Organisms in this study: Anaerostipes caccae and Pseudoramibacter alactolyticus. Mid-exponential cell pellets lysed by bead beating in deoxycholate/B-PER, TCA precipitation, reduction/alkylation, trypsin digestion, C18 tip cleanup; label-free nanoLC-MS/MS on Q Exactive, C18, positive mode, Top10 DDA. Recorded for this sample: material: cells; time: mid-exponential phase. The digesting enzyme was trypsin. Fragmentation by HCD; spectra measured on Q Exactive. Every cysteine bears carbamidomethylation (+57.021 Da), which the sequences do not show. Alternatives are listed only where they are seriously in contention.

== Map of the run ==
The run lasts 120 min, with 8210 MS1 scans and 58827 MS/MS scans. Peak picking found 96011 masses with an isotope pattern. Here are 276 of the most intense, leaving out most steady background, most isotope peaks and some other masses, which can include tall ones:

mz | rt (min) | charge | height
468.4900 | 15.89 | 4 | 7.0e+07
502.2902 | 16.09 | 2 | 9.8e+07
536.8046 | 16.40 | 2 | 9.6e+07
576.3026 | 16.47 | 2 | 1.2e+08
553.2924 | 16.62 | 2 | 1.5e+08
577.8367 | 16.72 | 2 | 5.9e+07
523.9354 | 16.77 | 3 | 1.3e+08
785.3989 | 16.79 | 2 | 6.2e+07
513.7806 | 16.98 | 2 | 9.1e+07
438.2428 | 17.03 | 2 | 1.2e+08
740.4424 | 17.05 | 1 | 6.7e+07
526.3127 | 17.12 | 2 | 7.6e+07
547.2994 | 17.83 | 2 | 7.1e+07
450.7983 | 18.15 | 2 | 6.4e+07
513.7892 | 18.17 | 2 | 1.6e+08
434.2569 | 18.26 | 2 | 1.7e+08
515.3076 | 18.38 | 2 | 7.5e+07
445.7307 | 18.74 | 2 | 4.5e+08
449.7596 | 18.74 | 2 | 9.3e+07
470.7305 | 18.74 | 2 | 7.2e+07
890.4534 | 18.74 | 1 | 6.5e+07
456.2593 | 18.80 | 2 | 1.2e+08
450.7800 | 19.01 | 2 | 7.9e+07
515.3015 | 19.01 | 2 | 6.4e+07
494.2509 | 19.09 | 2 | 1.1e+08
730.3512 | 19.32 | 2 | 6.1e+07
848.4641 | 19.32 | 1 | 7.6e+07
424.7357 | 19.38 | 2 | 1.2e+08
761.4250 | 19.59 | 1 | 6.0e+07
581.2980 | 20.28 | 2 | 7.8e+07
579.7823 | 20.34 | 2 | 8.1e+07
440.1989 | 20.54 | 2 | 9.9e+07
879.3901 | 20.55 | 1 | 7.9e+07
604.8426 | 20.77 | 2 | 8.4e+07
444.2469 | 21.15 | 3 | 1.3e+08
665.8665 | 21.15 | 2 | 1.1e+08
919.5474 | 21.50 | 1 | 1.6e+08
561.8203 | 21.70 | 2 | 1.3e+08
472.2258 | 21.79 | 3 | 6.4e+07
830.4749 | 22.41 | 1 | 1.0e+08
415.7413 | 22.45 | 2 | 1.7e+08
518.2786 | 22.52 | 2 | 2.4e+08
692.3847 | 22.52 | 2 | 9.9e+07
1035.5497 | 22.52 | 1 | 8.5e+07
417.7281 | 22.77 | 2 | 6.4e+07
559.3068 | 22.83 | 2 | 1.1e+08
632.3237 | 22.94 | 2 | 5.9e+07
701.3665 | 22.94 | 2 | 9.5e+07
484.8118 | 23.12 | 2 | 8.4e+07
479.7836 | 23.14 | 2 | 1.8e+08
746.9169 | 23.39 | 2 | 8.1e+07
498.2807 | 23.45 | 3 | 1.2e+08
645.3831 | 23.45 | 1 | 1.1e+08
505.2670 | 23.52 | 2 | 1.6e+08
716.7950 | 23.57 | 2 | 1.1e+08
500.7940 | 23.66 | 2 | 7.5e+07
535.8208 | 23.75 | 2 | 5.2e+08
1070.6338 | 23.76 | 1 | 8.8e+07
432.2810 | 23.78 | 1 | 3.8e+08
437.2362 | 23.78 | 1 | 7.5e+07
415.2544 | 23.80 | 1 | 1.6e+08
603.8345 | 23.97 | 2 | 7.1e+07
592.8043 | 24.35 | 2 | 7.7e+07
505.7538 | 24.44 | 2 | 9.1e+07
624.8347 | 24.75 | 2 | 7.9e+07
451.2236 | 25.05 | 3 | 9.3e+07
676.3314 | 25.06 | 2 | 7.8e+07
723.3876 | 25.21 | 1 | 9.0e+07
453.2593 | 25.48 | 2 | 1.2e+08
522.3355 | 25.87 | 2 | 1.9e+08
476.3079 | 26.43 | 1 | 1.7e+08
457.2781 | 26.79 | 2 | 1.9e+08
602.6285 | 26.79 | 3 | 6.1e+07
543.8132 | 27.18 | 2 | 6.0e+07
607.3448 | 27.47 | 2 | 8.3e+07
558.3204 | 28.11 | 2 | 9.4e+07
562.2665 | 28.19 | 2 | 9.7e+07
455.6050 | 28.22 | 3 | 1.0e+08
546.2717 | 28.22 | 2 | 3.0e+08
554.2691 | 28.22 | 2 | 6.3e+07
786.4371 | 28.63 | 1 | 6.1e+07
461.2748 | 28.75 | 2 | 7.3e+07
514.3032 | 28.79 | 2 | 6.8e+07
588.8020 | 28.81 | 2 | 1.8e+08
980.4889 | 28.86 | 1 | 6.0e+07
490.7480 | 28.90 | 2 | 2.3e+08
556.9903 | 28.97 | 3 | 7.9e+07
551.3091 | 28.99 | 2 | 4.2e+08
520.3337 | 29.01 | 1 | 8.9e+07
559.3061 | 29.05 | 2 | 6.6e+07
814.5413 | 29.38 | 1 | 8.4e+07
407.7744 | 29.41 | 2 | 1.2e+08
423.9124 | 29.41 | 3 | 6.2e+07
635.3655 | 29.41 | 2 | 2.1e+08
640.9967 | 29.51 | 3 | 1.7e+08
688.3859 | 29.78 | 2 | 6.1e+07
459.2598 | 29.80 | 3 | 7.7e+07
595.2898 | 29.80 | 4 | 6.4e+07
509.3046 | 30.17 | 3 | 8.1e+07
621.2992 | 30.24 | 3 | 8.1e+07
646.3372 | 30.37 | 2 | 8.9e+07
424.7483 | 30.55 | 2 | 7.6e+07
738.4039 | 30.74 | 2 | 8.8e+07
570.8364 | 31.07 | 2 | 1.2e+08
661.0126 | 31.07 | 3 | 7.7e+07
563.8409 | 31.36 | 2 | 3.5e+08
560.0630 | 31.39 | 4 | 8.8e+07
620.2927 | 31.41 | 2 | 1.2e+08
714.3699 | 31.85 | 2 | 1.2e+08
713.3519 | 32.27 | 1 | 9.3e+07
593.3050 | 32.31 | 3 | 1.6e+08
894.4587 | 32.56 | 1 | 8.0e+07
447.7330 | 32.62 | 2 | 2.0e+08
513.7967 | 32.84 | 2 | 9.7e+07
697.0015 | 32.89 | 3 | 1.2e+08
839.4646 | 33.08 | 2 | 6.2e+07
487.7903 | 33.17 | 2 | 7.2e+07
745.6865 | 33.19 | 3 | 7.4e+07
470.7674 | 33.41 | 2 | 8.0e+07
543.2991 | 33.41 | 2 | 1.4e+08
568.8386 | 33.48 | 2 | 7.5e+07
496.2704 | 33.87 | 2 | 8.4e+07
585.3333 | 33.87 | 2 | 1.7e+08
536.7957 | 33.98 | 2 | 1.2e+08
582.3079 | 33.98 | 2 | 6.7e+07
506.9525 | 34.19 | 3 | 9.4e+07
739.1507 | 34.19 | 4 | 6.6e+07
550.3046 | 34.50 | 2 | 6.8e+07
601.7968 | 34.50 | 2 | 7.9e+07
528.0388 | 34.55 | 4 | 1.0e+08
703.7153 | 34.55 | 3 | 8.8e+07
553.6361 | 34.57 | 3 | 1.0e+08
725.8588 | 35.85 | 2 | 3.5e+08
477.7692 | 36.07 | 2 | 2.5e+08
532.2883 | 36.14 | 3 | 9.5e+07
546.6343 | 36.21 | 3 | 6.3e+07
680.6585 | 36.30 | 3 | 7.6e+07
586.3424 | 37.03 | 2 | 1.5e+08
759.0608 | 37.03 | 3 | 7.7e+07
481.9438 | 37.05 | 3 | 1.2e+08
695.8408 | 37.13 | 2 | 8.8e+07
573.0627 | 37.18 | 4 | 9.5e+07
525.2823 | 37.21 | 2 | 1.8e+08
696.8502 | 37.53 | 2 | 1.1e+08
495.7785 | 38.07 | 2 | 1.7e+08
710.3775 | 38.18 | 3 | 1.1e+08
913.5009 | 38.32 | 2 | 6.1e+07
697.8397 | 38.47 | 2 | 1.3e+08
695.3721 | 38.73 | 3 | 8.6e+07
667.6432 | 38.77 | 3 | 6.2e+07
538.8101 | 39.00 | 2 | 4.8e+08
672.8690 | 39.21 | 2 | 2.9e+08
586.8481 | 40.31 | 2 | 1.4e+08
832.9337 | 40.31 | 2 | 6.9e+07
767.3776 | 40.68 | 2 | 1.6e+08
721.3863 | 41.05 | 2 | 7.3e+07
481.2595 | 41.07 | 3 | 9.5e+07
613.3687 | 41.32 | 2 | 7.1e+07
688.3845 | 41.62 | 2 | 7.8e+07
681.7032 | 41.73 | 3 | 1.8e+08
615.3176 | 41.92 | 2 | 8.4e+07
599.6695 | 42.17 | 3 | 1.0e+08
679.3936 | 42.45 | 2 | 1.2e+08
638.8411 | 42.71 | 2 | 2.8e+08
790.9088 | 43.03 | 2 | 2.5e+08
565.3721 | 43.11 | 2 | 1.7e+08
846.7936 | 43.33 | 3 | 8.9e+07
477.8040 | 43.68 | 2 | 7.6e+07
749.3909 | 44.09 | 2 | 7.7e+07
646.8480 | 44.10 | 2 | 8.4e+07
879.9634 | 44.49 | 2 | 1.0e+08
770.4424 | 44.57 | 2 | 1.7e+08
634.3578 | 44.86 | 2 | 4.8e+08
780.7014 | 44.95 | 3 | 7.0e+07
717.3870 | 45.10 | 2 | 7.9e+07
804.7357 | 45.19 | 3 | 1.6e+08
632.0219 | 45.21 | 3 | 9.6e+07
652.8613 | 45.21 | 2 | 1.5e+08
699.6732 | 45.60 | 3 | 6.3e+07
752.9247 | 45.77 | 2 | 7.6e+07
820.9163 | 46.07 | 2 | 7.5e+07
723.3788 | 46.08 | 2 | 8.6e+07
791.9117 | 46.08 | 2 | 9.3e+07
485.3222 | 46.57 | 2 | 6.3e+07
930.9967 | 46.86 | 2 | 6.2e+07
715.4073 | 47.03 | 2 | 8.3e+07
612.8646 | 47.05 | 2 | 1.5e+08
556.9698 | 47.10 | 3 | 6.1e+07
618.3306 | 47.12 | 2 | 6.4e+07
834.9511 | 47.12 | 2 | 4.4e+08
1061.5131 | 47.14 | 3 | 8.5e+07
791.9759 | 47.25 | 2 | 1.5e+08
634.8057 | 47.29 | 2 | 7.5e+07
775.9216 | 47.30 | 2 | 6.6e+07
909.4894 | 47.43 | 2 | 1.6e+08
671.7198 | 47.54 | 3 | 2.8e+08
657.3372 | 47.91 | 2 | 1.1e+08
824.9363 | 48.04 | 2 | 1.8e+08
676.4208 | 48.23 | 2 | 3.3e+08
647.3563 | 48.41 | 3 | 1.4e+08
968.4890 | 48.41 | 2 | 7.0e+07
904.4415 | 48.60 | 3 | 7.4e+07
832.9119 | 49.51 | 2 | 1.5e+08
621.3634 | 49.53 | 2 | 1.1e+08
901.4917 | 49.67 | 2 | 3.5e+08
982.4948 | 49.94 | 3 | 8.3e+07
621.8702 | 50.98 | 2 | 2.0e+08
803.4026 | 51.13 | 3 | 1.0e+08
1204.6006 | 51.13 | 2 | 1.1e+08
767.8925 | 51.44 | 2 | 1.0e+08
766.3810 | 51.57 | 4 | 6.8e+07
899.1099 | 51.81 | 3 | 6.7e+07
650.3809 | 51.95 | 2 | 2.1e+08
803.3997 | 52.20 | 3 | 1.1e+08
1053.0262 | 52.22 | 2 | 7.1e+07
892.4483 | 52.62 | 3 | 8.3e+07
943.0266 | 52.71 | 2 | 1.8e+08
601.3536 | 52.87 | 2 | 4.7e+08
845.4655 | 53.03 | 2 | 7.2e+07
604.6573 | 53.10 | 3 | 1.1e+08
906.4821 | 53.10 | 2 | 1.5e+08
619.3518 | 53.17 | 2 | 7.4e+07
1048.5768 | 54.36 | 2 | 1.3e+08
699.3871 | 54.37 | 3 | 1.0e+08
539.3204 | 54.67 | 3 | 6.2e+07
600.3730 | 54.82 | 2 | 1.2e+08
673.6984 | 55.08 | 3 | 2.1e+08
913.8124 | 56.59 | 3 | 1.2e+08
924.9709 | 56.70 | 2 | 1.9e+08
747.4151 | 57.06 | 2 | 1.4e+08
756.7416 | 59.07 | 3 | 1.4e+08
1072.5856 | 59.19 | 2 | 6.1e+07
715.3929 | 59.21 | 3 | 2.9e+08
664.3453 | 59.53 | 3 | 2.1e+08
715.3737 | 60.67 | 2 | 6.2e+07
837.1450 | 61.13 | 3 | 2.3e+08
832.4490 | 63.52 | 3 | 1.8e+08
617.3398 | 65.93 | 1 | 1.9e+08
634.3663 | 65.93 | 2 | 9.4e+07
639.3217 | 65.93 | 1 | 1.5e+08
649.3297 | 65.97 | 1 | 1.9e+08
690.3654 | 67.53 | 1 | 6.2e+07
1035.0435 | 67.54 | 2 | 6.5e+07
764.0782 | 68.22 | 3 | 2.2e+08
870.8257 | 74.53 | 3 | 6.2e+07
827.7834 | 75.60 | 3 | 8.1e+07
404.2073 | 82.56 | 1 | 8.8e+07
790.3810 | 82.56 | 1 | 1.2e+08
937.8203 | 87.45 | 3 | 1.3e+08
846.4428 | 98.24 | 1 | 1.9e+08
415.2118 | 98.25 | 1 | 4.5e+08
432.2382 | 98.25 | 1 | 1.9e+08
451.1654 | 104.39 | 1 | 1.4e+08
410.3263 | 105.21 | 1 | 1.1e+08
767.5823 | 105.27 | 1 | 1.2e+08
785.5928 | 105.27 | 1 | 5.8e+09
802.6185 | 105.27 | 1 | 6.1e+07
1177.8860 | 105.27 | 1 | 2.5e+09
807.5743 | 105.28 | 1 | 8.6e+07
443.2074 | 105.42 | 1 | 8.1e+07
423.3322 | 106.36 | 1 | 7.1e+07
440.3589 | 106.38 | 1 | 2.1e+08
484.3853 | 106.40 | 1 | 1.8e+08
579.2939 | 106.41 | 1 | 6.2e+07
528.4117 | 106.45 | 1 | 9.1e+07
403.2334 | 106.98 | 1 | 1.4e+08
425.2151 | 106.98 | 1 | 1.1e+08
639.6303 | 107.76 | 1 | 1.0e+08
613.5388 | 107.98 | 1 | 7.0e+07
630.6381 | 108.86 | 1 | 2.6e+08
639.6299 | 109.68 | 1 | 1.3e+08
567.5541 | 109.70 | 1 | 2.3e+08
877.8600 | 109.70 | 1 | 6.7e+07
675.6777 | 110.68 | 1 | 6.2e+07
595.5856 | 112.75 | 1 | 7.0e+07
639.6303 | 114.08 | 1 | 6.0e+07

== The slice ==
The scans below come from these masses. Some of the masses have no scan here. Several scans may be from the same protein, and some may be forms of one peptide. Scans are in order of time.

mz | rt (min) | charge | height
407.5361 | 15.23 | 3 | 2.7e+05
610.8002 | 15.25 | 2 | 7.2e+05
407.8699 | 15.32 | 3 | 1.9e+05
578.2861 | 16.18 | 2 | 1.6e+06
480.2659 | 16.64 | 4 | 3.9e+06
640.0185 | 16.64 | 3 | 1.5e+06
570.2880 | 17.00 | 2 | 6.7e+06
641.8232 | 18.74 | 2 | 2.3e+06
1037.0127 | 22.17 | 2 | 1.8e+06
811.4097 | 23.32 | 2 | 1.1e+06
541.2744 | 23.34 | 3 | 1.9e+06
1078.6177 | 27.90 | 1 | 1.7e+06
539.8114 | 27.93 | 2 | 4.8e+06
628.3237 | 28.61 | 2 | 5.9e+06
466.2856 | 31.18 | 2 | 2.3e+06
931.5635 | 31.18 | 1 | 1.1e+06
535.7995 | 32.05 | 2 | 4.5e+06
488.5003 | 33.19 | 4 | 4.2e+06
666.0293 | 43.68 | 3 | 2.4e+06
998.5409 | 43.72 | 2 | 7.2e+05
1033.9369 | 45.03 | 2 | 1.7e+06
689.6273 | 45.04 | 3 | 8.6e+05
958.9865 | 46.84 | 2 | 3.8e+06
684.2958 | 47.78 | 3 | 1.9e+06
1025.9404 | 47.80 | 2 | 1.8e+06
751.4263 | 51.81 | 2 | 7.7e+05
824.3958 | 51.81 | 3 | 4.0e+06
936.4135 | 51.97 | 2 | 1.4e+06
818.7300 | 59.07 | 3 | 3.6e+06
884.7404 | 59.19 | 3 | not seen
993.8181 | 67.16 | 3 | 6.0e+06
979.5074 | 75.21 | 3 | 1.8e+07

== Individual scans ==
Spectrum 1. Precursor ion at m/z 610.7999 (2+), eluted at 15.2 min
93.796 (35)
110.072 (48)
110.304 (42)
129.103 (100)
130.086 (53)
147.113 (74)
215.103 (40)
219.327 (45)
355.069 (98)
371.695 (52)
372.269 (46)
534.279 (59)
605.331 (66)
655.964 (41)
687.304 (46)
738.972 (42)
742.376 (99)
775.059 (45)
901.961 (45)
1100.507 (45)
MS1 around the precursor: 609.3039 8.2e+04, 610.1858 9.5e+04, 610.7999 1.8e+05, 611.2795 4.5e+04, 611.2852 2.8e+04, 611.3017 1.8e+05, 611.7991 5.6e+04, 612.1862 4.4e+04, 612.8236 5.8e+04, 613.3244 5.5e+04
Sequence: VDTYHAVNSSK (prob. 0.99)
Ions assigned:
ion	m/z
y1	147.113
y5	534.279
y6	605.331
y7	742.376
y7 2+	371.695
b2	215.103
b6	687.304
y1-H2O	129.103
y1-NH3	130.086
immonium H	110.072

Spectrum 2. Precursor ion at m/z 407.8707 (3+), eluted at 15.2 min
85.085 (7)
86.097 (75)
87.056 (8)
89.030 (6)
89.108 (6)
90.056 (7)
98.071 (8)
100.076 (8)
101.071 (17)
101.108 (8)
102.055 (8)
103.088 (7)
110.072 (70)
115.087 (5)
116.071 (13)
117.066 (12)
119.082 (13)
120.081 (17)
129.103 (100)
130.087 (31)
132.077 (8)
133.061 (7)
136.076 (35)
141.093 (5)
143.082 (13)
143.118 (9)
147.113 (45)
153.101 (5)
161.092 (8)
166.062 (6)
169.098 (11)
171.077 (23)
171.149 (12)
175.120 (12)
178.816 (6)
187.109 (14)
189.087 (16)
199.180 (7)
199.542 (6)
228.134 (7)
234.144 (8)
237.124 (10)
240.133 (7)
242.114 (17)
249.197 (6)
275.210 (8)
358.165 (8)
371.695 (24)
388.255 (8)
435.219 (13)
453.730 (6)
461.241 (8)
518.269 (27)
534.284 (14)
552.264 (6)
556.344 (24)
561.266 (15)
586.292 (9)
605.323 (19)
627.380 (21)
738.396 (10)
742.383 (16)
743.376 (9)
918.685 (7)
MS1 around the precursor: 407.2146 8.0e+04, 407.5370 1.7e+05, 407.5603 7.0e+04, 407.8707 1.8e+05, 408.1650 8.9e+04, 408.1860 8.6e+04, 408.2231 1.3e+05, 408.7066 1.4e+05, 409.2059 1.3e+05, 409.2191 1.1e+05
Sequence: VDTYHAVNSSK as its M+1 isotope (prob. 0.99)
Ions assigned:
ion	m/z
y1	147.113
y2	234.144
y3 2+	161.092
y4	435.219
y5	534.284
y6	605.323
y7	742.383
y7 2+	371.695
y10 2+	561.266
y1-H2O	129.103
y1-NH3	130.087
y10-H2O 2+	552.264
a2	187.109
immonium N	87.056
immonium K	101.108
immonium H	110.072
immonium Y	136.076

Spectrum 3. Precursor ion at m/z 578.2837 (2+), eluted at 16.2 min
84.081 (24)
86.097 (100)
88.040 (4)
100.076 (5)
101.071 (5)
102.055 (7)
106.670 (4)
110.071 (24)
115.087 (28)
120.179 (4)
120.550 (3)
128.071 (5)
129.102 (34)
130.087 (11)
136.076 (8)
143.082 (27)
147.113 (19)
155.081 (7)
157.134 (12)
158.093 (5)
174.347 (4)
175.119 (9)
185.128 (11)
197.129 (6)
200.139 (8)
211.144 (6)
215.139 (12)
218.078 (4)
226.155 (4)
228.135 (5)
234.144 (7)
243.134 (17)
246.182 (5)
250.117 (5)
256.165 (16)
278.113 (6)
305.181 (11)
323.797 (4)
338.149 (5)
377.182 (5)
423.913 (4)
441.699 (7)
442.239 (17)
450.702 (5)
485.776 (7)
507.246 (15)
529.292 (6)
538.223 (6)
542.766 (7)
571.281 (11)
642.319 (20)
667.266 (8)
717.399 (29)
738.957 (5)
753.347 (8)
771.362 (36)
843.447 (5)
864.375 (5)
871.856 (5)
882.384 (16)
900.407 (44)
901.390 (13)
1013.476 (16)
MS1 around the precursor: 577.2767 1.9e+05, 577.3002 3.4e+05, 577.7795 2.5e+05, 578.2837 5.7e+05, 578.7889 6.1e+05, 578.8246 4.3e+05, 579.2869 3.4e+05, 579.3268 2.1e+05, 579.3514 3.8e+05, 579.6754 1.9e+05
Sequence: AALEEAEHASK (prob. 0.90)
Ions assigned:
ion	m/z
y1	147.113
y2	234.144
y3	305.181
y4	442.239
y5	571.281
y6	642.319
y7	771.362
y8	900.407
y8 2+	450.702
y9	1013.476
y9 2+	507.246
y10 2+	542.766
b2	143.082
b3	256.165
y1-H2O	129.102
y1-NH3	130.087
y7-H2O	753.347
y7-H2O 2+	377.182
y8-H2O	882.384
y8-H2O 2+	441.699
a2	115.087
internal AL-CO	157.134
internal AL	185.128
internal LE-CO	215.139
internal LE	243.134
immonium K-NH3	84.081
immonium L/I	86.097
immonium E	102.055
immonium H	110.071

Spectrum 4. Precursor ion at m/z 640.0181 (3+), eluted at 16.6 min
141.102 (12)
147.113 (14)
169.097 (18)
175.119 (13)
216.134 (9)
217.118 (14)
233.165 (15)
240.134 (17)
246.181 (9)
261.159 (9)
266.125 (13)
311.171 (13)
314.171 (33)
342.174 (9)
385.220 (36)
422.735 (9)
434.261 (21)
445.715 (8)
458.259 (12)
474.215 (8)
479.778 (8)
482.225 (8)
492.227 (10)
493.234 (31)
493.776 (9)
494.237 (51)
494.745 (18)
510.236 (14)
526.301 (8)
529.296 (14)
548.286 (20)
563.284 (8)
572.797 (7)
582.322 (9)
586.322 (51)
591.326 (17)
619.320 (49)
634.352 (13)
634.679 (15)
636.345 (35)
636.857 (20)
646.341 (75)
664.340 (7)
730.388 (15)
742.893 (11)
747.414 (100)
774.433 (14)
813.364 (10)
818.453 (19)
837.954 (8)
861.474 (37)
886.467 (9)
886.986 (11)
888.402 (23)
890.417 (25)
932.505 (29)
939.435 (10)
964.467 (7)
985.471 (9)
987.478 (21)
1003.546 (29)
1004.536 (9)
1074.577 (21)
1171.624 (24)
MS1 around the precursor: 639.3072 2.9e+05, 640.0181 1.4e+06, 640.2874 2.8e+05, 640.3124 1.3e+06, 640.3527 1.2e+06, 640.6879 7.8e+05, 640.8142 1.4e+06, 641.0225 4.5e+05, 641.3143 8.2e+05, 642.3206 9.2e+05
Sequence: RIDYAKPAAASKPDSTVK (prob. 0.99)
Ions assigned:
ion	m/z
y1	147.113
y2	246.181
y4	434.261
y6	646.341
y7	774.433
y8	861.474
y9	932.505
y10	1003.546
y11	1074.577
y12	1171.624
y12 2+	586.322
b3	385.220
b4	548.286
b5	619.320
b6	747.414
b7 2+	422.735
b8 2+	458.259
b9 2+	493.776
b10 2+	529.296
b12 2+	636.857
b14 2+	742.893
b17 2+	886.467
b6-NH3	730.388
a5	591.326
parent-NH3 3+	634.352
internal PA-CO	141.102
internal PA	169.097
internal SK	216.134
internal PAA	240.134
internal PAAA	311.171
internal PAAASK	526.301

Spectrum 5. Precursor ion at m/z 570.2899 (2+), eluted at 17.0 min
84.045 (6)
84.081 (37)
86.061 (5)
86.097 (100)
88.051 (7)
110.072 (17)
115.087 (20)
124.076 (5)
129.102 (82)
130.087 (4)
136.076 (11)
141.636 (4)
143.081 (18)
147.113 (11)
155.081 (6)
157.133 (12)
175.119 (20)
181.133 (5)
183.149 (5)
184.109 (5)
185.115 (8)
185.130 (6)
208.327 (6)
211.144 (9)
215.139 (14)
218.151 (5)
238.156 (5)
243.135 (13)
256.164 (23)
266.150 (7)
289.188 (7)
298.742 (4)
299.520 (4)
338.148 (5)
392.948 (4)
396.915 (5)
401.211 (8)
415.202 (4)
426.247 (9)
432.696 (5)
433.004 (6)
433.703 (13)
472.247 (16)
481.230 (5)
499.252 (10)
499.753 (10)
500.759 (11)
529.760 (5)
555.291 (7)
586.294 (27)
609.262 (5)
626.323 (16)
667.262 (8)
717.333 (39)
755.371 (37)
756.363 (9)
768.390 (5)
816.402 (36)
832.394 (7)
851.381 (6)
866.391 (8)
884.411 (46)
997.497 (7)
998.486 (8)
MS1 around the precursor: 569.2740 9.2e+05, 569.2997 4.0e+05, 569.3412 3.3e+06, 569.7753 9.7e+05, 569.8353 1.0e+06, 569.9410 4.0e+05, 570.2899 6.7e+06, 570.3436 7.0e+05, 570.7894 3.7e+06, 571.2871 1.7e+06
Sequence: AALEEAEHAAK (prob. 0.99)
Ions assigned:
ion	m/z
y1	147.113
y2	218.151
y3	289.188
y4	426.247
y5	555.291
y6	626.323
y7	755.371
y8	884.411
y9	997.497
y9 2+	499.252
b2	143.081
b3	256.164
b8	851.381
y1-H2O	129.102
y1-NH3	130.087
y8-H2O 2+	433.703
b3-H2O	238.156
a2	115.087
internal AL-CO	157.133
internal AL	185.130
internal LE-CO	215.139
internal LE	243.135
internal AEH	338.148
immonium E-H2O	84.045
immonium K-NH3	84.081
immonium L/I	86.097
immonium H	110.072
y9 2+ 13C	499.753

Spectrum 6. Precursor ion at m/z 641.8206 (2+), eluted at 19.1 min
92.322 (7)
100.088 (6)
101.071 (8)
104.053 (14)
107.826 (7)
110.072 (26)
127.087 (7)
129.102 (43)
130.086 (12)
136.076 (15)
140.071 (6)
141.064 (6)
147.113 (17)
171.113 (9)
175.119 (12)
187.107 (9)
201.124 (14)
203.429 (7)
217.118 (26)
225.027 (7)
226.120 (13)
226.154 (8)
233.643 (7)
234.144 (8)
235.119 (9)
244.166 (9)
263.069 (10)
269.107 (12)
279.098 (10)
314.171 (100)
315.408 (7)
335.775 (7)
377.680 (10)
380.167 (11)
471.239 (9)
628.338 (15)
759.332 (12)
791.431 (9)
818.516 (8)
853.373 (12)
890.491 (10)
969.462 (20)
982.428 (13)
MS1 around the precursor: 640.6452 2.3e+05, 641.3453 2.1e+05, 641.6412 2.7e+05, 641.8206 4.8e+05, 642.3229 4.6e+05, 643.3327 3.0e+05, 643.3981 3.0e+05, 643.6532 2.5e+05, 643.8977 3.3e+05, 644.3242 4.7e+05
Sequence: none found

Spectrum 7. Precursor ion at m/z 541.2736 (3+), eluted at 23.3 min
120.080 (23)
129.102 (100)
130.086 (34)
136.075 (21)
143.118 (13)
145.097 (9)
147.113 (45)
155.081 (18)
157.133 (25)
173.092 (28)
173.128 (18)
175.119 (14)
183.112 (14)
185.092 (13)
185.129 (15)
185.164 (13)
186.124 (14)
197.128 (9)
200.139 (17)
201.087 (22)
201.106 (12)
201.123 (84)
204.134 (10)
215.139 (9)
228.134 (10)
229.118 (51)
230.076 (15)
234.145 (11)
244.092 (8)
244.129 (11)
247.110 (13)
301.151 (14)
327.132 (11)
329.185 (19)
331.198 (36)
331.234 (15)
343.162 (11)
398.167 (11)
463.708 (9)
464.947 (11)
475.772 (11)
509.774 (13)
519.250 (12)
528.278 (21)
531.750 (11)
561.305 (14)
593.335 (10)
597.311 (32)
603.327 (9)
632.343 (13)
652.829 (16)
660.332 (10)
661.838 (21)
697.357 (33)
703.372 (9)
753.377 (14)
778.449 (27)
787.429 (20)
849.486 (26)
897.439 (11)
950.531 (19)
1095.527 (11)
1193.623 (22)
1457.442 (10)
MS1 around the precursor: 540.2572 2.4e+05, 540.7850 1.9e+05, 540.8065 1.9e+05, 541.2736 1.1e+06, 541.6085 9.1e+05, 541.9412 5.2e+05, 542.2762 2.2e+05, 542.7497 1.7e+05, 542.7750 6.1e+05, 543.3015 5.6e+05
Sequence: VEAEN[Deamidated]GATAGKFDLAK (prob. 0.95)
Ions assigned:
ion	m/z
y1	147.113
y3	331.234
y5	593.335
y7	778.449
y8	849.486
y9	950.531
y9 2+	475.772
y12	1193.623
y12 2+	597.311
y13 2+	661.838
y14 2+	697.357
b2	229.118
y1-H2O	129.102
y1-NH3	130.086
y2-H2O	200.139
y13-H2O 2+	652.829
a2	201.123
internal N[Deamidated]GA	244.092
internal ATA	244.129
internal GATA	301.151
immonium F	120.080

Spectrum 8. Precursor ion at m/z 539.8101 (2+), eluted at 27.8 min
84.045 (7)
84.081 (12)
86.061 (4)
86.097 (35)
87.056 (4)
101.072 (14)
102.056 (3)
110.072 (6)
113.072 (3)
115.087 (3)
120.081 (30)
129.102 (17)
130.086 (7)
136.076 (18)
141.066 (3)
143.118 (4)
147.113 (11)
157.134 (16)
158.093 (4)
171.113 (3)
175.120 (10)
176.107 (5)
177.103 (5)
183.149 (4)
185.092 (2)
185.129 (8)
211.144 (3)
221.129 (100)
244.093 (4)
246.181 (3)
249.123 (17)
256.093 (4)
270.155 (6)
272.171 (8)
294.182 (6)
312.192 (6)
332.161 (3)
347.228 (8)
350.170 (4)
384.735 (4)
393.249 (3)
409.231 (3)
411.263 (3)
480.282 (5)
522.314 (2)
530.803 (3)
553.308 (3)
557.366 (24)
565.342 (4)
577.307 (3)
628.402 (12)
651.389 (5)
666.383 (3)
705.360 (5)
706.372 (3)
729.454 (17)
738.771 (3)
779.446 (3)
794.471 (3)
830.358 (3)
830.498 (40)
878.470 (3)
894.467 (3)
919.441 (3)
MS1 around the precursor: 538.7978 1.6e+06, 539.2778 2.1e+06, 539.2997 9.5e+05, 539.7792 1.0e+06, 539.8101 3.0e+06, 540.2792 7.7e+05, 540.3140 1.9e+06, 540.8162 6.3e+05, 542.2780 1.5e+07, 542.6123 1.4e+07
Sequence: TFTTAPLTVK (prob. 0.99)
Ions assigned:
ion	m/z
y1	147.113
y2	246.181
y3	347.228
y5	557.366
y6	628.402
y7	729.454
y8	830.498
b2	249.123
b3	350.170
y1-H2O	129.102
y1-NH3	130.086
y9-H2O 2+	480.282
b3-H2O	332.161
a2	221.129
parent-H2O 2+	530.803
internal PL-CO	183.149
internal PL	211.144
internal PLT-H2O	294.182
internal PLT	312.192
internal PLTV	411.263
immonium K-NH3	84.081
immonium L/I	86.097
immonium F	120.081

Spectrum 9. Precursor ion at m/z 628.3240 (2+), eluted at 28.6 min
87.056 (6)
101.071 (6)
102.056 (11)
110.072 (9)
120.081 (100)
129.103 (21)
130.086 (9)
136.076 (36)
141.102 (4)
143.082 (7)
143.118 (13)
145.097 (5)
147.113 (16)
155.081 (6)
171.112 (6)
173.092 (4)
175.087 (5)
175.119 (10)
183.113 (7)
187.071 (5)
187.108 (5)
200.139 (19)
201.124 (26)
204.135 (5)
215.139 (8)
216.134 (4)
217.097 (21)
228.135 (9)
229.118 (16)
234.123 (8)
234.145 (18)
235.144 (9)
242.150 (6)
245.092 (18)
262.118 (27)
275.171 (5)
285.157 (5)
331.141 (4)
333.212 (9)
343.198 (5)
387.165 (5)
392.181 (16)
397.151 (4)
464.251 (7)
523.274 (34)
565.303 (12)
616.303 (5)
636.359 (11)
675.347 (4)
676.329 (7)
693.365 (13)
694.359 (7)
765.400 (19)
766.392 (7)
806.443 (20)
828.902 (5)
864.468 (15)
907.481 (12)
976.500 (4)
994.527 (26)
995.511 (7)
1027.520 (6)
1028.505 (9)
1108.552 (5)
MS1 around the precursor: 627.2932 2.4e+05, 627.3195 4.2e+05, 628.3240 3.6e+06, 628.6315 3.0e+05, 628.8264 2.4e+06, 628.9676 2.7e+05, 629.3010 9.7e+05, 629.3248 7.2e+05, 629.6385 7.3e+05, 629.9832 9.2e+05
Sequence: FNSTLQTMVSK (prob. 0.99)
Ions assigned:
ion	m/z
y1	147.113
y2	234.145
y3	333.212
y4	464.251
y5	565.303
y6	693.365
y7	806.443
y8	907.481
y9	994.527
y10	1108.552
b2	262.118
y1-H2O	129.103
y1-NH3	130.086
y2-H2O	216.134
y6-H2O	675.347
y6-NH3	676.329
y9-H2O	976.500
b2-NH3	245.092
b3-H2O	331.141
a2	234.123
internal VS	187.108
internal TL	215.139
internal LQ	242.150
internal TLQ	343.198
immonium N	87.056
immonium Q	101.071
immonium F	120.081

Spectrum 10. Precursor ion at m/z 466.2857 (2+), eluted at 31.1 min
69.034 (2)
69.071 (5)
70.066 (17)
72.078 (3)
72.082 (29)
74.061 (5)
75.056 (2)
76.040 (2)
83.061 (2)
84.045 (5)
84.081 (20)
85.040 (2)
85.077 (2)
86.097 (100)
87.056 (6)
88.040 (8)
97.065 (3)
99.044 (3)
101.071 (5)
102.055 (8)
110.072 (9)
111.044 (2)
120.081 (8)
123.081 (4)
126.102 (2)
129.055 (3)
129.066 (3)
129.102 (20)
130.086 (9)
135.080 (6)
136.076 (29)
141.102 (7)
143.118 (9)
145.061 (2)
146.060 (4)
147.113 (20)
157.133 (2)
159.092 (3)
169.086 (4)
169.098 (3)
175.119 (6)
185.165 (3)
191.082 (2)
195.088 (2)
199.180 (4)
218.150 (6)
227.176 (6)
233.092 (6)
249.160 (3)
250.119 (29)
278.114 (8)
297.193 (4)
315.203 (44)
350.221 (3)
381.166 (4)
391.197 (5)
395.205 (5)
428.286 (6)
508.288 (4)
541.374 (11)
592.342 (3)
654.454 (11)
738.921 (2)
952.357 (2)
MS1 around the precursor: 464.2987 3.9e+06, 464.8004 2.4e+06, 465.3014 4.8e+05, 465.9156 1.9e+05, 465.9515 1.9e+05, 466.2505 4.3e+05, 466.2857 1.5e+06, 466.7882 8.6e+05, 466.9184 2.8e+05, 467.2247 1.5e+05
Sequence: NYILLPAK (prob. 0.99)
Ions assigned:
ion	m/z
y1	147.113
y2	218.150
y3	315.203
y4	428.286
y5	541.374
y6	654.454
b2	278.114
b3	391.197
y1-H2O	129.102
y1-NH3	130.086
y3-H2O	297.193
a1	87.056
a2	250.119
internal PA-CO	141.102
internal PA	169.098
internal IL-CO	199.180
internal IL	227.176
immonium P	70.066
immonium K-NH3	84.081
immonium L/I	86.097
immonium Y	136.076

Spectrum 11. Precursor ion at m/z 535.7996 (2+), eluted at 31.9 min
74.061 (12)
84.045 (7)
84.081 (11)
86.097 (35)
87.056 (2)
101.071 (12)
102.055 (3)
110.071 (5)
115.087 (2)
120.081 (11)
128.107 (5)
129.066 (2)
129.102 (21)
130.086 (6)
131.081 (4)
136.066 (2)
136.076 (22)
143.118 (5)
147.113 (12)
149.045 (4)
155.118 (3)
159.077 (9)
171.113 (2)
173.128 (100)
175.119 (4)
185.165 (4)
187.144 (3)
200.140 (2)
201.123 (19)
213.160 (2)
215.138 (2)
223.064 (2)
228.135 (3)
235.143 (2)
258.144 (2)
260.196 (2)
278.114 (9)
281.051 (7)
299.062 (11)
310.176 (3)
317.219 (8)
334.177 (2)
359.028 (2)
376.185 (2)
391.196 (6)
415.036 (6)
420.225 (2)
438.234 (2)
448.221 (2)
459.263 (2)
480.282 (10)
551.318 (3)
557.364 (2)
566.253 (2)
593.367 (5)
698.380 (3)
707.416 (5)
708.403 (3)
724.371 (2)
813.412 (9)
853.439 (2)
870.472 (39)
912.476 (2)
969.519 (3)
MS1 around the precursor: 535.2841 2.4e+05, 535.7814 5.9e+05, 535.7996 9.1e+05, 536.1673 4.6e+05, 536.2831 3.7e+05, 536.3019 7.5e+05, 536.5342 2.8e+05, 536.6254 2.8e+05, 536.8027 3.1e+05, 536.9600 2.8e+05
Sequence: TVYNLYGIK (prob. 0.99)
Ions assigned:
ion	m/z
y1	147.113
y2	260.196
y3	317.219
y4	480.282
y5	593.367
y7	870.472
b2	201.123
y1-H2O	129.102
y1-NH3	130.086
y7-NH3	853.439
a1	74.061
a2	173.128
internal GI-CO	143.118
internal GI	171.113
internal NL-CO	200.140
internal NL	228.135
internal YN	278.114
internal LYG	334.177
internal YNL	391.196
internal NLYG	448.221
immonium K-NH3	84.081
immonium L/I	86.097
immonium N	87.056
immonium Y	136.076
Probable co-eluting peptide: TGVDFIQYK/2 at m/z 535.78, with b2 159.077, b3 258.144, y2 310.176, y3 438.234, y4 551.318, y6 813.412, y7 912.476

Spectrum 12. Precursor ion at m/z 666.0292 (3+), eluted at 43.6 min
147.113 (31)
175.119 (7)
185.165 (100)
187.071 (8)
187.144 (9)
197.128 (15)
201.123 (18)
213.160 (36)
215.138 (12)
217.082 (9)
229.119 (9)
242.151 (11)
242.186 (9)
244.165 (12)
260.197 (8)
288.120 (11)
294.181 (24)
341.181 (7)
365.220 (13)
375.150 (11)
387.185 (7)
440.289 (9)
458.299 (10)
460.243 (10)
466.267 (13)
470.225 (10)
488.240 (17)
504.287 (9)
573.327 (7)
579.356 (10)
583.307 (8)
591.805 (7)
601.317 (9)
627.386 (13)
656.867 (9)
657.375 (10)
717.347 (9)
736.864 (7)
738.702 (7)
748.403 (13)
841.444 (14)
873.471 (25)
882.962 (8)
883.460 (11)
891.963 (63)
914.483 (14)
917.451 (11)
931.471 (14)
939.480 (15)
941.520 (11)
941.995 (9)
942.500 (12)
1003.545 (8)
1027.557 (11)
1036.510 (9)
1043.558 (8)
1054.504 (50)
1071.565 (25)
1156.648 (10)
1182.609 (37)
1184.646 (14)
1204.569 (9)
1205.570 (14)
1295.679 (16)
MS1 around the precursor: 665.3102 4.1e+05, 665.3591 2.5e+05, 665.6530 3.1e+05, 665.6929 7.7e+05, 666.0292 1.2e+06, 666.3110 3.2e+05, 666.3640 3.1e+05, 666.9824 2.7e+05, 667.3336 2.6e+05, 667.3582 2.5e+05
Sequence: IVTGESLIKDSSGEITAFK as its M+1 isotope (prob. 0.99)
Ions assigned:
ion	m/z
y1	147.113
y2	294.181
y3	365.220
y4	466.267
y5	579.356
y9	939.480
y10	1054.504
y11	1182.609
y11 2+	591.805
y12	1295.679
y14 2+	748.403
y16 2+	841.444
y17 2+	891.963
b2	213.160
y10-H2O	1036.510
y17-H2O 2+	882.962
y17-NH3 2+	883.460
a2	185.165
internal GE	187.071
internal IT-CO	187.144
internal IT-H2O	197.128
internal VT	201.123
internal IT	215.138
internal ES	217.082
internal IK	242.186
internal TGE	288.120
internal TGES	375.150
internal VTGE	387.185

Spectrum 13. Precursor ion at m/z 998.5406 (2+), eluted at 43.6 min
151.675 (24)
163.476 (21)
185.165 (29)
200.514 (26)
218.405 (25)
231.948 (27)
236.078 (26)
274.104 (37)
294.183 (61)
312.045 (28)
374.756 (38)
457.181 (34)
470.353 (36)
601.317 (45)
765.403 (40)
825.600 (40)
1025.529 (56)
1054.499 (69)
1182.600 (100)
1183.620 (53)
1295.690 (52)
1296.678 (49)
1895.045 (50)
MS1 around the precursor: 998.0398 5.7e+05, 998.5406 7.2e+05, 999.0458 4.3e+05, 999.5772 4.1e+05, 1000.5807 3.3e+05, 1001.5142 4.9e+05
Sequence: IVTGESLIKDSSGEITAFK as its M+1 isotope (prob. 0.90)
Ions assigned:
ion	m/z
y2	294.183
y7	765.403
y10	1054.499
y11	1182.600
y12	1295.690
a2	185.165
internal GES	274.104

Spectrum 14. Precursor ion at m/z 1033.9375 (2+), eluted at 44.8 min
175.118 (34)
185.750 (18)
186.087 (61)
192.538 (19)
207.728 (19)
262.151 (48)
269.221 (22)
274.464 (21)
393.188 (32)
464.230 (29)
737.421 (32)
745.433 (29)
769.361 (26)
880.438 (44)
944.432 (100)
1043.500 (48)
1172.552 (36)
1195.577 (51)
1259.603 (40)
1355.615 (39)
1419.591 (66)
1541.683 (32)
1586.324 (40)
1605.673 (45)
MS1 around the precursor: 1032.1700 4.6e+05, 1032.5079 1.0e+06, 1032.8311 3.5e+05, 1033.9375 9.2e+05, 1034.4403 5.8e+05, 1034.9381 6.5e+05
Sequence: ANFEGECSEVGM[Oxidation]YLAMSR (prob. 0.99)
Ions assigned:
ion	m/z
y1	175.118
y2	262.151
y3	393.188
y4	464.230
y8	944.432
y9	1043.500
y10	1172.552
y12	1419.591
y14	1605.673
b2	186.087
y8-CH4SO	880.438
y11-CH4SO	1195.577
y12-CH4SO	1355.615

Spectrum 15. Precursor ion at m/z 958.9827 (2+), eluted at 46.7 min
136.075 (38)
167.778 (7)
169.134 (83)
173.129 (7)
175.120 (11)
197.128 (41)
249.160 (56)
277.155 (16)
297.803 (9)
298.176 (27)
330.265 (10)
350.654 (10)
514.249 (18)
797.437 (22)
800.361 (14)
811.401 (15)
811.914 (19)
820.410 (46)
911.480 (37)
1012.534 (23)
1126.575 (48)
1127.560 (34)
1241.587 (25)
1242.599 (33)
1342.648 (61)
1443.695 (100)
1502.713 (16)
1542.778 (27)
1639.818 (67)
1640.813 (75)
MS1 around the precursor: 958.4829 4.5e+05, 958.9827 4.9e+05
Sequence: YIPVTTDNTNSFQFLR as its M+1 isotope (prob. 0.99)
Ions assigned:
ion	m/z
y1	175.120
y6	797.437
y7	911.480
y8	1012.534
y9	1126.575
y10	1241.587
y11	1342.648
y12	1443.695
y13	1542.778
y14	1639.818
y14 2+	820.410
b2	277.155
y14-H2O 2+	811.401
y14-NH3 2+	811.914
a2	249.160
internal PV-CO	169.134
internal PV	197.128
internal PVT	298.176
immonium Y	136.075
y10 13C	1242.599
y14 13C	1640.813

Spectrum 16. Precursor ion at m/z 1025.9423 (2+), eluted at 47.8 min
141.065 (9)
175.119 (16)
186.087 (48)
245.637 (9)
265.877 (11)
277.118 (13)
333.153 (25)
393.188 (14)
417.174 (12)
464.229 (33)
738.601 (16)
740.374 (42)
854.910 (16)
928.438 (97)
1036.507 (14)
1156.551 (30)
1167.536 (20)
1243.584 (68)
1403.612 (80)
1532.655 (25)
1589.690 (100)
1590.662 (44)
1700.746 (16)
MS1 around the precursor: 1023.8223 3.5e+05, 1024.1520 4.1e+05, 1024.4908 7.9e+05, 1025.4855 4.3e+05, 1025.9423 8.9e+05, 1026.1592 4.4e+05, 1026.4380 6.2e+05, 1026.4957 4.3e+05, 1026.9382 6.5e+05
Relative to scan 14, the neutral mass is about 15.99 Da lighter. The peaks in common include scan 14's b2, y1, y3 and y4. Shifted by that mass: scan 14's y8 to 928.438, y10 to 1156.551, y12 to 1403.612, y14 to 1589.690.
Sequence: ANFEGECSEVGMYLAMSR (prob. 0.99)
Ions assigned:
ion	m/z
y1	175.119
y3	393.188
y4	464.229
y6	740.374
y8	928.438
y10	1156.551
y11	1243.584
y12	1403.612
y13	1532.655
y14	1589.690
b2	186.087
b3	333.153
internal FE	277.118

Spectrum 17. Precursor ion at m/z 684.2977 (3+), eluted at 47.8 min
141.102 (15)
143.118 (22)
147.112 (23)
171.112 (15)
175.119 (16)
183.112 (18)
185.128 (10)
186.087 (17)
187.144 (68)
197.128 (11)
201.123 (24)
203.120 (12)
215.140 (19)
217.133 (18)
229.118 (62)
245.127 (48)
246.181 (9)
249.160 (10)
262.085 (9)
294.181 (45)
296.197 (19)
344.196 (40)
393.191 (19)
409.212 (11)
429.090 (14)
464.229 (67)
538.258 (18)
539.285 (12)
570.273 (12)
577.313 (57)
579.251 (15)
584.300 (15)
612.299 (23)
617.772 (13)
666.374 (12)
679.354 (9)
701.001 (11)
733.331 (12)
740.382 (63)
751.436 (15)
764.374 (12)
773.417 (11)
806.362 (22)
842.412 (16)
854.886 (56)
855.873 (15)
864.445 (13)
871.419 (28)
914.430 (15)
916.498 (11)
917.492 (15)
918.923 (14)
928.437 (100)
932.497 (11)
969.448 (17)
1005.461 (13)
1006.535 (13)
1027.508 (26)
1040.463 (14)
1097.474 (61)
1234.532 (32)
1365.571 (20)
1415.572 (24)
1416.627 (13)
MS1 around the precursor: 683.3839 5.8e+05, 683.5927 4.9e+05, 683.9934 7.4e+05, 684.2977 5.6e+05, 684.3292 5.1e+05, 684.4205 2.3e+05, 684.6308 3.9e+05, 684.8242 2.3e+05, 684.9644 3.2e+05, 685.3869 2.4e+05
Same neutral mass as scan 16, in a different charge state and at about the same time. Recurring here: that scan's b2, y1, y3, y4, y6 and y8.
Sequence: ANFEGECSEVGMYLAMSR (prob. 0.99)
Ions assigned:
ion	m/z
y1	175.119
y3	393.191
y4	464.229
y5	577.313
y6	740.382
y7	871.419
y8	928.437
y9	1027.508
b2	186.087
y2-NH3	245.127

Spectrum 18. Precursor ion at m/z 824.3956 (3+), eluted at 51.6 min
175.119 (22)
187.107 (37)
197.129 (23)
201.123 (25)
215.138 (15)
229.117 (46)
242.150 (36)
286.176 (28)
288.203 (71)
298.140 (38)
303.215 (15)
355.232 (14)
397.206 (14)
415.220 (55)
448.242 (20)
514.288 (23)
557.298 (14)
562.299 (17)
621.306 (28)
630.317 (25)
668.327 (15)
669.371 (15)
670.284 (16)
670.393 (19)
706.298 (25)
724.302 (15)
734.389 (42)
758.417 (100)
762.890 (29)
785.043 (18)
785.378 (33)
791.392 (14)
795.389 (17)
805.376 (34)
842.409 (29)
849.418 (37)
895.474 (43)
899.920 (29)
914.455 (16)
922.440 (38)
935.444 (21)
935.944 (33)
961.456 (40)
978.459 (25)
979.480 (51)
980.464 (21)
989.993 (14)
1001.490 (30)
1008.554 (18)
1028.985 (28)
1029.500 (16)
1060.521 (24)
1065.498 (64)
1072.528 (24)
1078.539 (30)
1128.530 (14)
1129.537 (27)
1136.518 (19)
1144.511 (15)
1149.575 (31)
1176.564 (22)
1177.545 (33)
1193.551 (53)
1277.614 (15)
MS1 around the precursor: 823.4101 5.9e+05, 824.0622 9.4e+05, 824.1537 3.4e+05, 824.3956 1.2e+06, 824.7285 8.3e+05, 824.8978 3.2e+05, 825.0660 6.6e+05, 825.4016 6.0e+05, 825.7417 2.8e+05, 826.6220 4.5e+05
Sequence: EWAAEHVVGVAQGASEDIM[Oxidation]ADLR as its M+1 isotope (prob. 0.98)
Ions assigned:
ion	m/z
y1	175.119
y2	288.203
y5	621.306
y6	734.389
y7	849.418
y8	978.459
y9	1065.498
y10	1136.518
y11	1193.551
b6	724.302
b8	922.440
b9	979.480
b10	1078.539
b11	1149.575
b12	1277.614
y6-CH4SO	670.393
y8-CH4SO	914.455
y9-CH4SO	1001.490
y10-CH4SO	1072.528
b6-H2O	706.298
b7-H2O	805.376
b9-H2O	961.456
b10-H2O	1060.521
b12-H2O 2+	630.317

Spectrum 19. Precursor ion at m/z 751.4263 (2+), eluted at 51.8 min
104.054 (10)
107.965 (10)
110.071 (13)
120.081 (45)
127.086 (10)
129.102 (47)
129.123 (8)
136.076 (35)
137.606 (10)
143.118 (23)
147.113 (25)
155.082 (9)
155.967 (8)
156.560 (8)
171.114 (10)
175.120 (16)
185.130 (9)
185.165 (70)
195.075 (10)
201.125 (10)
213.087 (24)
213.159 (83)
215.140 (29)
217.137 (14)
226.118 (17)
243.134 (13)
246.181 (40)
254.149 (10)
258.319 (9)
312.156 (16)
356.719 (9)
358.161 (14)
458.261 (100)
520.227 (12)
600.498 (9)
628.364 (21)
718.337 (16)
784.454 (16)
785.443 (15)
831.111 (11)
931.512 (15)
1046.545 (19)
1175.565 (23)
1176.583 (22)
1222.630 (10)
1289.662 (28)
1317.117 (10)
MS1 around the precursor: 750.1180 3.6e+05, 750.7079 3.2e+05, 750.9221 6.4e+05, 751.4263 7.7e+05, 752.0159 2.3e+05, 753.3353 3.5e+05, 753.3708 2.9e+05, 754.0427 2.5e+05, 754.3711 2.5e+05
Sequence: IVIEDFGVGIPDVK as its M+1 isotope (prob. 0.99)
Ions assigned:
ion	m/z
y1	147.113
y2	246.181
y4	458.261
y6	628.364
y8	784.454
y9	931.512
y10	1046.545
b2	213.159
y1-H2O	129.102
a2	185.165
internal GI-CO	143.118
internal GI	171.114
internal PD	213.087
internal IE-CO	215.140
internal IE	243.134
internal PDV	312.156
internal IED	358.161
immonium F	120.081

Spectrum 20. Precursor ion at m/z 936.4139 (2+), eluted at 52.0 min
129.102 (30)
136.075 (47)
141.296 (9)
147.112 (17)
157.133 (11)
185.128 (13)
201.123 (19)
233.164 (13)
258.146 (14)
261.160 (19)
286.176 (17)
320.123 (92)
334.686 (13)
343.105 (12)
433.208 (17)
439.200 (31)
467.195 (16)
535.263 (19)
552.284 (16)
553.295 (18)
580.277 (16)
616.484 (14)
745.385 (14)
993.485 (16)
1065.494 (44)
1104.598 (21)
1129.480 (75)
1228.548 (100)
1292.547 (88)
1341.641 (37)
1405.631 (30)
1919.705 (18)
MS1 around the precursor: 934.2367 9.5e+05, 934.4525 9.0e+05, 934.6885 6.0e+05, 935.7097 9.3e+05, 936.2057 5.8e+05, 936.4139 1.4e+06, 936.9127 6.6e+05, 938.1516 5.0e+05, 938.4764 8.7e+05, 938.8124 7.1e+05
Sequence: FGDFLYSDEEFSLM[Oxidation]R (prob. 0.90)
Ions assigned:
ion	m/z
y9	1129.480
y10	1292.547
y11	1405.631
b3	320.123
b4	467.195
b5	580.277
y10-CH4SO	1228.548
y11-CH4SO	1341.641
a4	439.200
a5	552.284
internal GDFL	433.208
immonium Y	136.075

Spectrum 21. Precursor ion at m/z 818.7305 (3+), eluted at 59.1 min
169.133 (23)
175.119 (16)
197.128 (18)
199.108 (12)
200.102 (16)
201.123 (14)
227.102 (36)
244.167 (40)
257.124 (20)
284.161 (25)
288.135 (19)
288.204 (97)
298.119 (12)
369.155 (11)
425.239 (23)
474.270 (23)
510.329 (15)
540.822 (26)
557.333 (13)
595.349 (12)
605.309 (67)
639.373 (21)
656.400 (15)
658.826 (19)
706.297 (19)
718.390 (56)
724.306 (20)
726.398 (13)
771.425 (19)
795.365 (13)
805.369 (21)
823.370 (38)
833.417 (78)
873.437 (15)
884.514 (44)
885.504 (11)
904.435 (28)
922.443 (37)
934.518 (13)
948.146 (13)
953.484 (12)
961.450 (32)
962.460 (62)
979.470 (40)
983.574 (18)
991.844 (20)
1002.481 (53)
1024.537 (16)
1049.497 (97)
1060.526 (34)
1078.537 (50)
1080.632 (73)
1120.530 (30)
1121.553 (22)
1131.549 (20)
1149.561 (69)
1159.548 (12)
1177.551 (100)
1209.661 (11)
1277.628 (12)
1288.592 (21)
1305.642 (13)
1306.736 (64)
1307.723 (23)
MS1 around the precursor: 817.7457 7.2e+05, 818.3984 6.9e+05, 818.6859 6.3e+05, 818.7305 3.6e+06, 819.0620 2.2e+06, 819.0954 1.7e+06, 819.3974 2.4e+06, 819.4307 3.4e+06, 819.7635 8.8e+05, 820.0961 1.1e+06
Sequence: EWAAEHVVGVAQGASEDIMADLR (prob. 0.99)
Ions assigned:
ion	m/z
y1	175.119
y2	288.204
y4	474.270
y5	605.309
y6	718.390
y7	833.417
y8	962.460
y9	1049.497
y10	1120.530
y11	1177.551
b6	724.306
b7	823.370
b8	922.443
b9	979.470
b10	1078.537
b11	1149.561
b12	1277.628
y11-H2O	1159.548
y12-NH3	1288.592
b2-H2O	298.119
b3-H2O	369.155
b6-H2O	706.297
b7-H2O	805.369
b8-H2O	904.435
b9-H2O	961.450
b10-H2O	1060.526
b11-H2O	1131.549
b13-H2O 2+	658.826
a2	288.135
internal AQ	200.102
internal AQG	257.124

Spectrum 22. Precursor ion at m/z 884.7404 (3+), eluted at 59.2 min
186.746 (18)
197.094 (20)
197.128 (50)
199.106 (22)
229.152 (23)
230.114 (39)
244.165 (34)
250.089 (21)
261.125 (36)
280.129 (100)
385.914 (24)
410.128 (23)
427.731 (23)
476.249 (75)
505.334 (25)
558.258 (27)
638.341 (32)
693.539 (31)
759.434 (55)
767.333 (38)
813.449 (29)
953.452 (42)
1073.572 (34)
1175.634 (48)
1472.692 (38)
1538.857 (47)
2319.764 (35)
Sequence: LM[Oxidation]NTYQSVYSSTSGFIYDTPVFN as its M+2 isotope (prob. 0.60)
Ions assigned:
ion	m/z
y2	280.129
y4	476.249
b2	261.125
b6	767.333
b8	953.452
b2-CH4SO	197.128

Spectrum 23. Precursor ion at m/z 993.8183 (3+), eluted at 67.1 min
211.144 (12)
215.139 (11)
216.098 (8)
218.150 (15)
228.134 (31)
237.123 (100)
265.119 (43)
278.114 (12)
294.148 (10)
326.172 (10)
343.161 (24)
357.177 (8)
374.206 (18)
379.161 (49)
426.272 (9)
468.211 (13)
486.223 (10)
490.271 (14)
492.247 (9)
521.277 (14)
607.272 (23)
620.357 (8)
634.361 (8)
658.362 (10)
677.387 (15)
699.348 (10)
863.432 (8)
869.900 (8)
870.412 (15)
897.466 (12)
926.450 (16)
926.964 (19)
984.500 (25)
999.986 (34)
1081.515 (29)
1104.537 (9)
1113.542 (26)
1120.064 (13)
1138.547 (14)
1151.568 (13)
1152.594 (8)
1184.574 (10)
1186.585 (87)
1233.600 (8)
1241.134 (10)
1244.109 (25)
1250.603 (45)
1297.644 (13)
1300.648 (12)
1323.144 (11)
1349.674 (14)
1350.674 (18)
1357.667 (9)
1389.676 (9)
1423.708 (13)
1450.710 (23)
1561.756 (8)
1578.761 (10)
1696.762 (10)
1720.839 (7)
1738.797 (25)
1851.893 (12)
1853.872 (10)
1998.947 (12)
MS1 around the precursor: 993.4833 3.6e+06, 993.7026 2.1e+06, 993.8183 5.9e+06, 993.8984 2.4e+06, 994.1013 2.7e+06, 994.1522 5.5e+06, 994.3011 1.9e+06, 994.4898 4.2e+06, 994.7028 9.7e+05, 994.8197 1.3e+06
Sequence: TYNLDPLYFLCQTVHESGYGTSTLAK as its M+1 isotope (prob. 0.99)
Ions assigned:
ion	m/z
y2	218.150
y6	620.357
y7	677.387
y9	897.466
y10	984.500
y11	1113.542
y12	1250.603
y13	1349.674
y14	1450.710
y15	1578.761
y16	1738.797
y16 2+	869.900
y17	1851.893
y17 2+	926.450
y18	1998.947
y18 2+	999.986
y19 2+	1081.515
y21 2+	1186.585
y22 2+	1244.109
y23 2+	1300.648
y24 2+	1357.667
b2	265.119
b3	379.161
b4	492.247
b5	607.272
y15-NH3	1561.756
a2	237.123
internal PL	211.144
internal TL	215.139
internal NL	228.134
internal YN	278.114
internal LDP	326.172
internal NLD	343.161
internal PLY	374.206
internal PLYF	521.277
internal PLYFL	634.361
y13 13C	1350.674

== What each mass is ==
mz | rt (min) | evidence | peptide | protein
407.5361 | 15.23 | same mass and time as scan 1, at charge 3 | VDTYHAVNSSK | Mannosyl-glycoprotein endo-beta-N-acetylglucosaminidase (B0M9G9)
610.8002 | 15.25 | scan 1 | VDTYHAVNSSK | Mannosyl-glycoprotein endo-beta-N-acetylglucosaminidase (B0M9G9)
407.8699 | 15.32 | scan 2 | VDTYHAVNSSK as its M+1 isotope | Mannosyl-glycoprotein endo-beta-N-acetylglucosaminidase (B0M9G9)
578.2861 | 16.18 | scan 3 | AALEEAEHASK | Rubredoxin (B0MHL9)
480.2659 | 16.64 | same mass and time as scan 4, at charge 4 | RIDYAKPAAASKPDSTVK | Mannosyl-glycoprotein endo-beta-N-acetylglucosaminidase (B0M9G9)
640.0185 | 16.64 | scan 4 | RIDYAKPAAASKPDSTVK | Mannosyl-glycoprotein endo-beta-N-acetylglucosaminidase (B0M9G9)
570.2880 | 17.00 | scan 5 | AALEEAEHAAK | a variant or close relative of Rubredoxin (B0MHL9)
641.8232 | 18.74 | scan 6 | not assigned | -
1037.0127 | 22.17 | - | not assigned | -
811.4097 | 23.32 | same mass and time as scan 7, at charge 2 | VEAEN[Deamidated]GATAGKFDLAK | Rubredoxin (B0MHL9)
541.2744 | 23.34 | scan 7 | VEAEN[Deamidated]GATAGKFDLAK | Rubredoxin (B0MHL9)
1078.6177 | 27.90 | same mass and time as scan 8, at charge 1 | TFTTAPLTVK | Mannosyl-glycoprotein endo-beta-N-acetylglucosaminidase (B0M9G9)
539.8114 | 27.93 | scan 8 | TFTTAPLTVK | Mannosyl-glycoprotein endo-beta-N-acetylglucosaminidase (B0M9G9)
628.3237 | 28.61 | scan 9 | FNSTLQTMVSK | Mannosyl-glycoprotein endo-beta-N-acetylglucosaminidase (B0M9G9)
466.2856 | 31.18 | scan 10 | NYILLPAK | Mannosyl-glycoprotein endo-beta-N-acetylglucosaminidase (B0M9G9)
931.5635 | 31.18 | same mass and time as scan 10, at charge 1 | NYILLPAK | Mannosyl-glycoprotein endo-beta-N-acetylglucosaminidase (B0M9G9)
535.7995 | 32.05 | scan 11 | TVYNLYGIK | Mannosyl-glycoprotein endo-beta-N-acetylglucosaminidase (B0M9G9)
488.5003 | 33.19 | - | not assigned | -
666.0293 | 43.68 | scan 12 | IVTGESLIKDSSGEITAFK as its M+1 isotope | Mannosyl-glycoprotein endo-beta-N-acetylglucosaminidase (B0M9G9)
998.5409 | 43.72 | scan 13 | IVTGESLIKDSSGEITAFK as its M+1 isotope | Mannosyl-glycoprotein endo-beta-N-acetylglucosaminidase (B0M9G9)
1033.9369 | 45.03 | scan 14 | ANFEGECSEVGM[Oxidation]YLAMSR | Rubredoxin (B0MHL9)
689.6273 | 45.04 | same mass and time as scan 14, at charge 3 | ANFEGECSEVGM[Oxidation]YLAMSR | Rubredoxin (B0MHL9)
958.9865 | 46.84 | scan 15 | YIPVTTDNTNSFQFLR as its M+1 isotope | Mannosyl-glycoprotein endo-beta-N-acetylglucosaminidase (B0M9G9)
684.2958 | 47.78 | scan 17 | ANFEGECSEVGMYLAMSR | Rubredoxin (B0MHL9)
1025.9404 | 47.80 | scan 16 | ANFEGECSEVGMYLAMSR | Rubredoxin (B0MHL9)
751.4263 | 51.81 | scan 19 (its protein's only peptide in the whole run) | IVIEDFGVGIPDVK as its M+1 isotope | spoIIAB (rests on one peptide)
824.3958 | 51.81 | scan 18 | EWAAEHVVGVAQGASEDIM[Oxidation]ADLR as its M+1 isotope | Rubredoxin (B0MHL9)
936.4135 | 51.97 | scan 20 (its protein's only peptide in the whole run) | FGDFLYSDEEFSLM[Oxidation]R | cutC (rests on one peptide)
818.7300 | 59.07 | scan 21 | EWAAEHVVGVAQGASEDIMADLR | Rubredoxin (B0MHL9)
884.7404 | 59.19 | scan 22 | LM[Oxidation]NTYQSVYSSTSGFIYDTPVFN as its M+2 isotope (uncertain) | Mannosyl-glycoprotein endo-beta-N-acetylglucosaminidase (B0M9G9), if the peptide is right
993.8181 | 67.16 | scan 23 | TYNLDPLYFLCQTVHESGYGTSTLAK as its M+1 isotope | Mannosyl-glycoprotein endo-beta-N-acetylglucosaminidase (B0M9G9)
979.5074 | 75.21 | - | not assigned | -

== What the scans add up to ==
- Scans 1, 2, 4, 8, 9, 10, 11, 12, 13, 15 and 23: 9 peptides of Mannosyl-glycoprotein endo-beta-N-acetylglucosaminidase (ANACAC_00137, B0M9G9, Anaerostipes caccae). These scans cover residues 52-61, 68-75, 93-110, 145-182, 201-226, 247-265 and 299-307 of its 406 residues. Scan 22 may belong here too.
- Scans 3, 5, 7, 14, 16, 17, 18 and 21: 5 peptides of Rubredoxin (ANACAC_02981, B0MHL9, Anaerostipes caccae) or of its close relatives.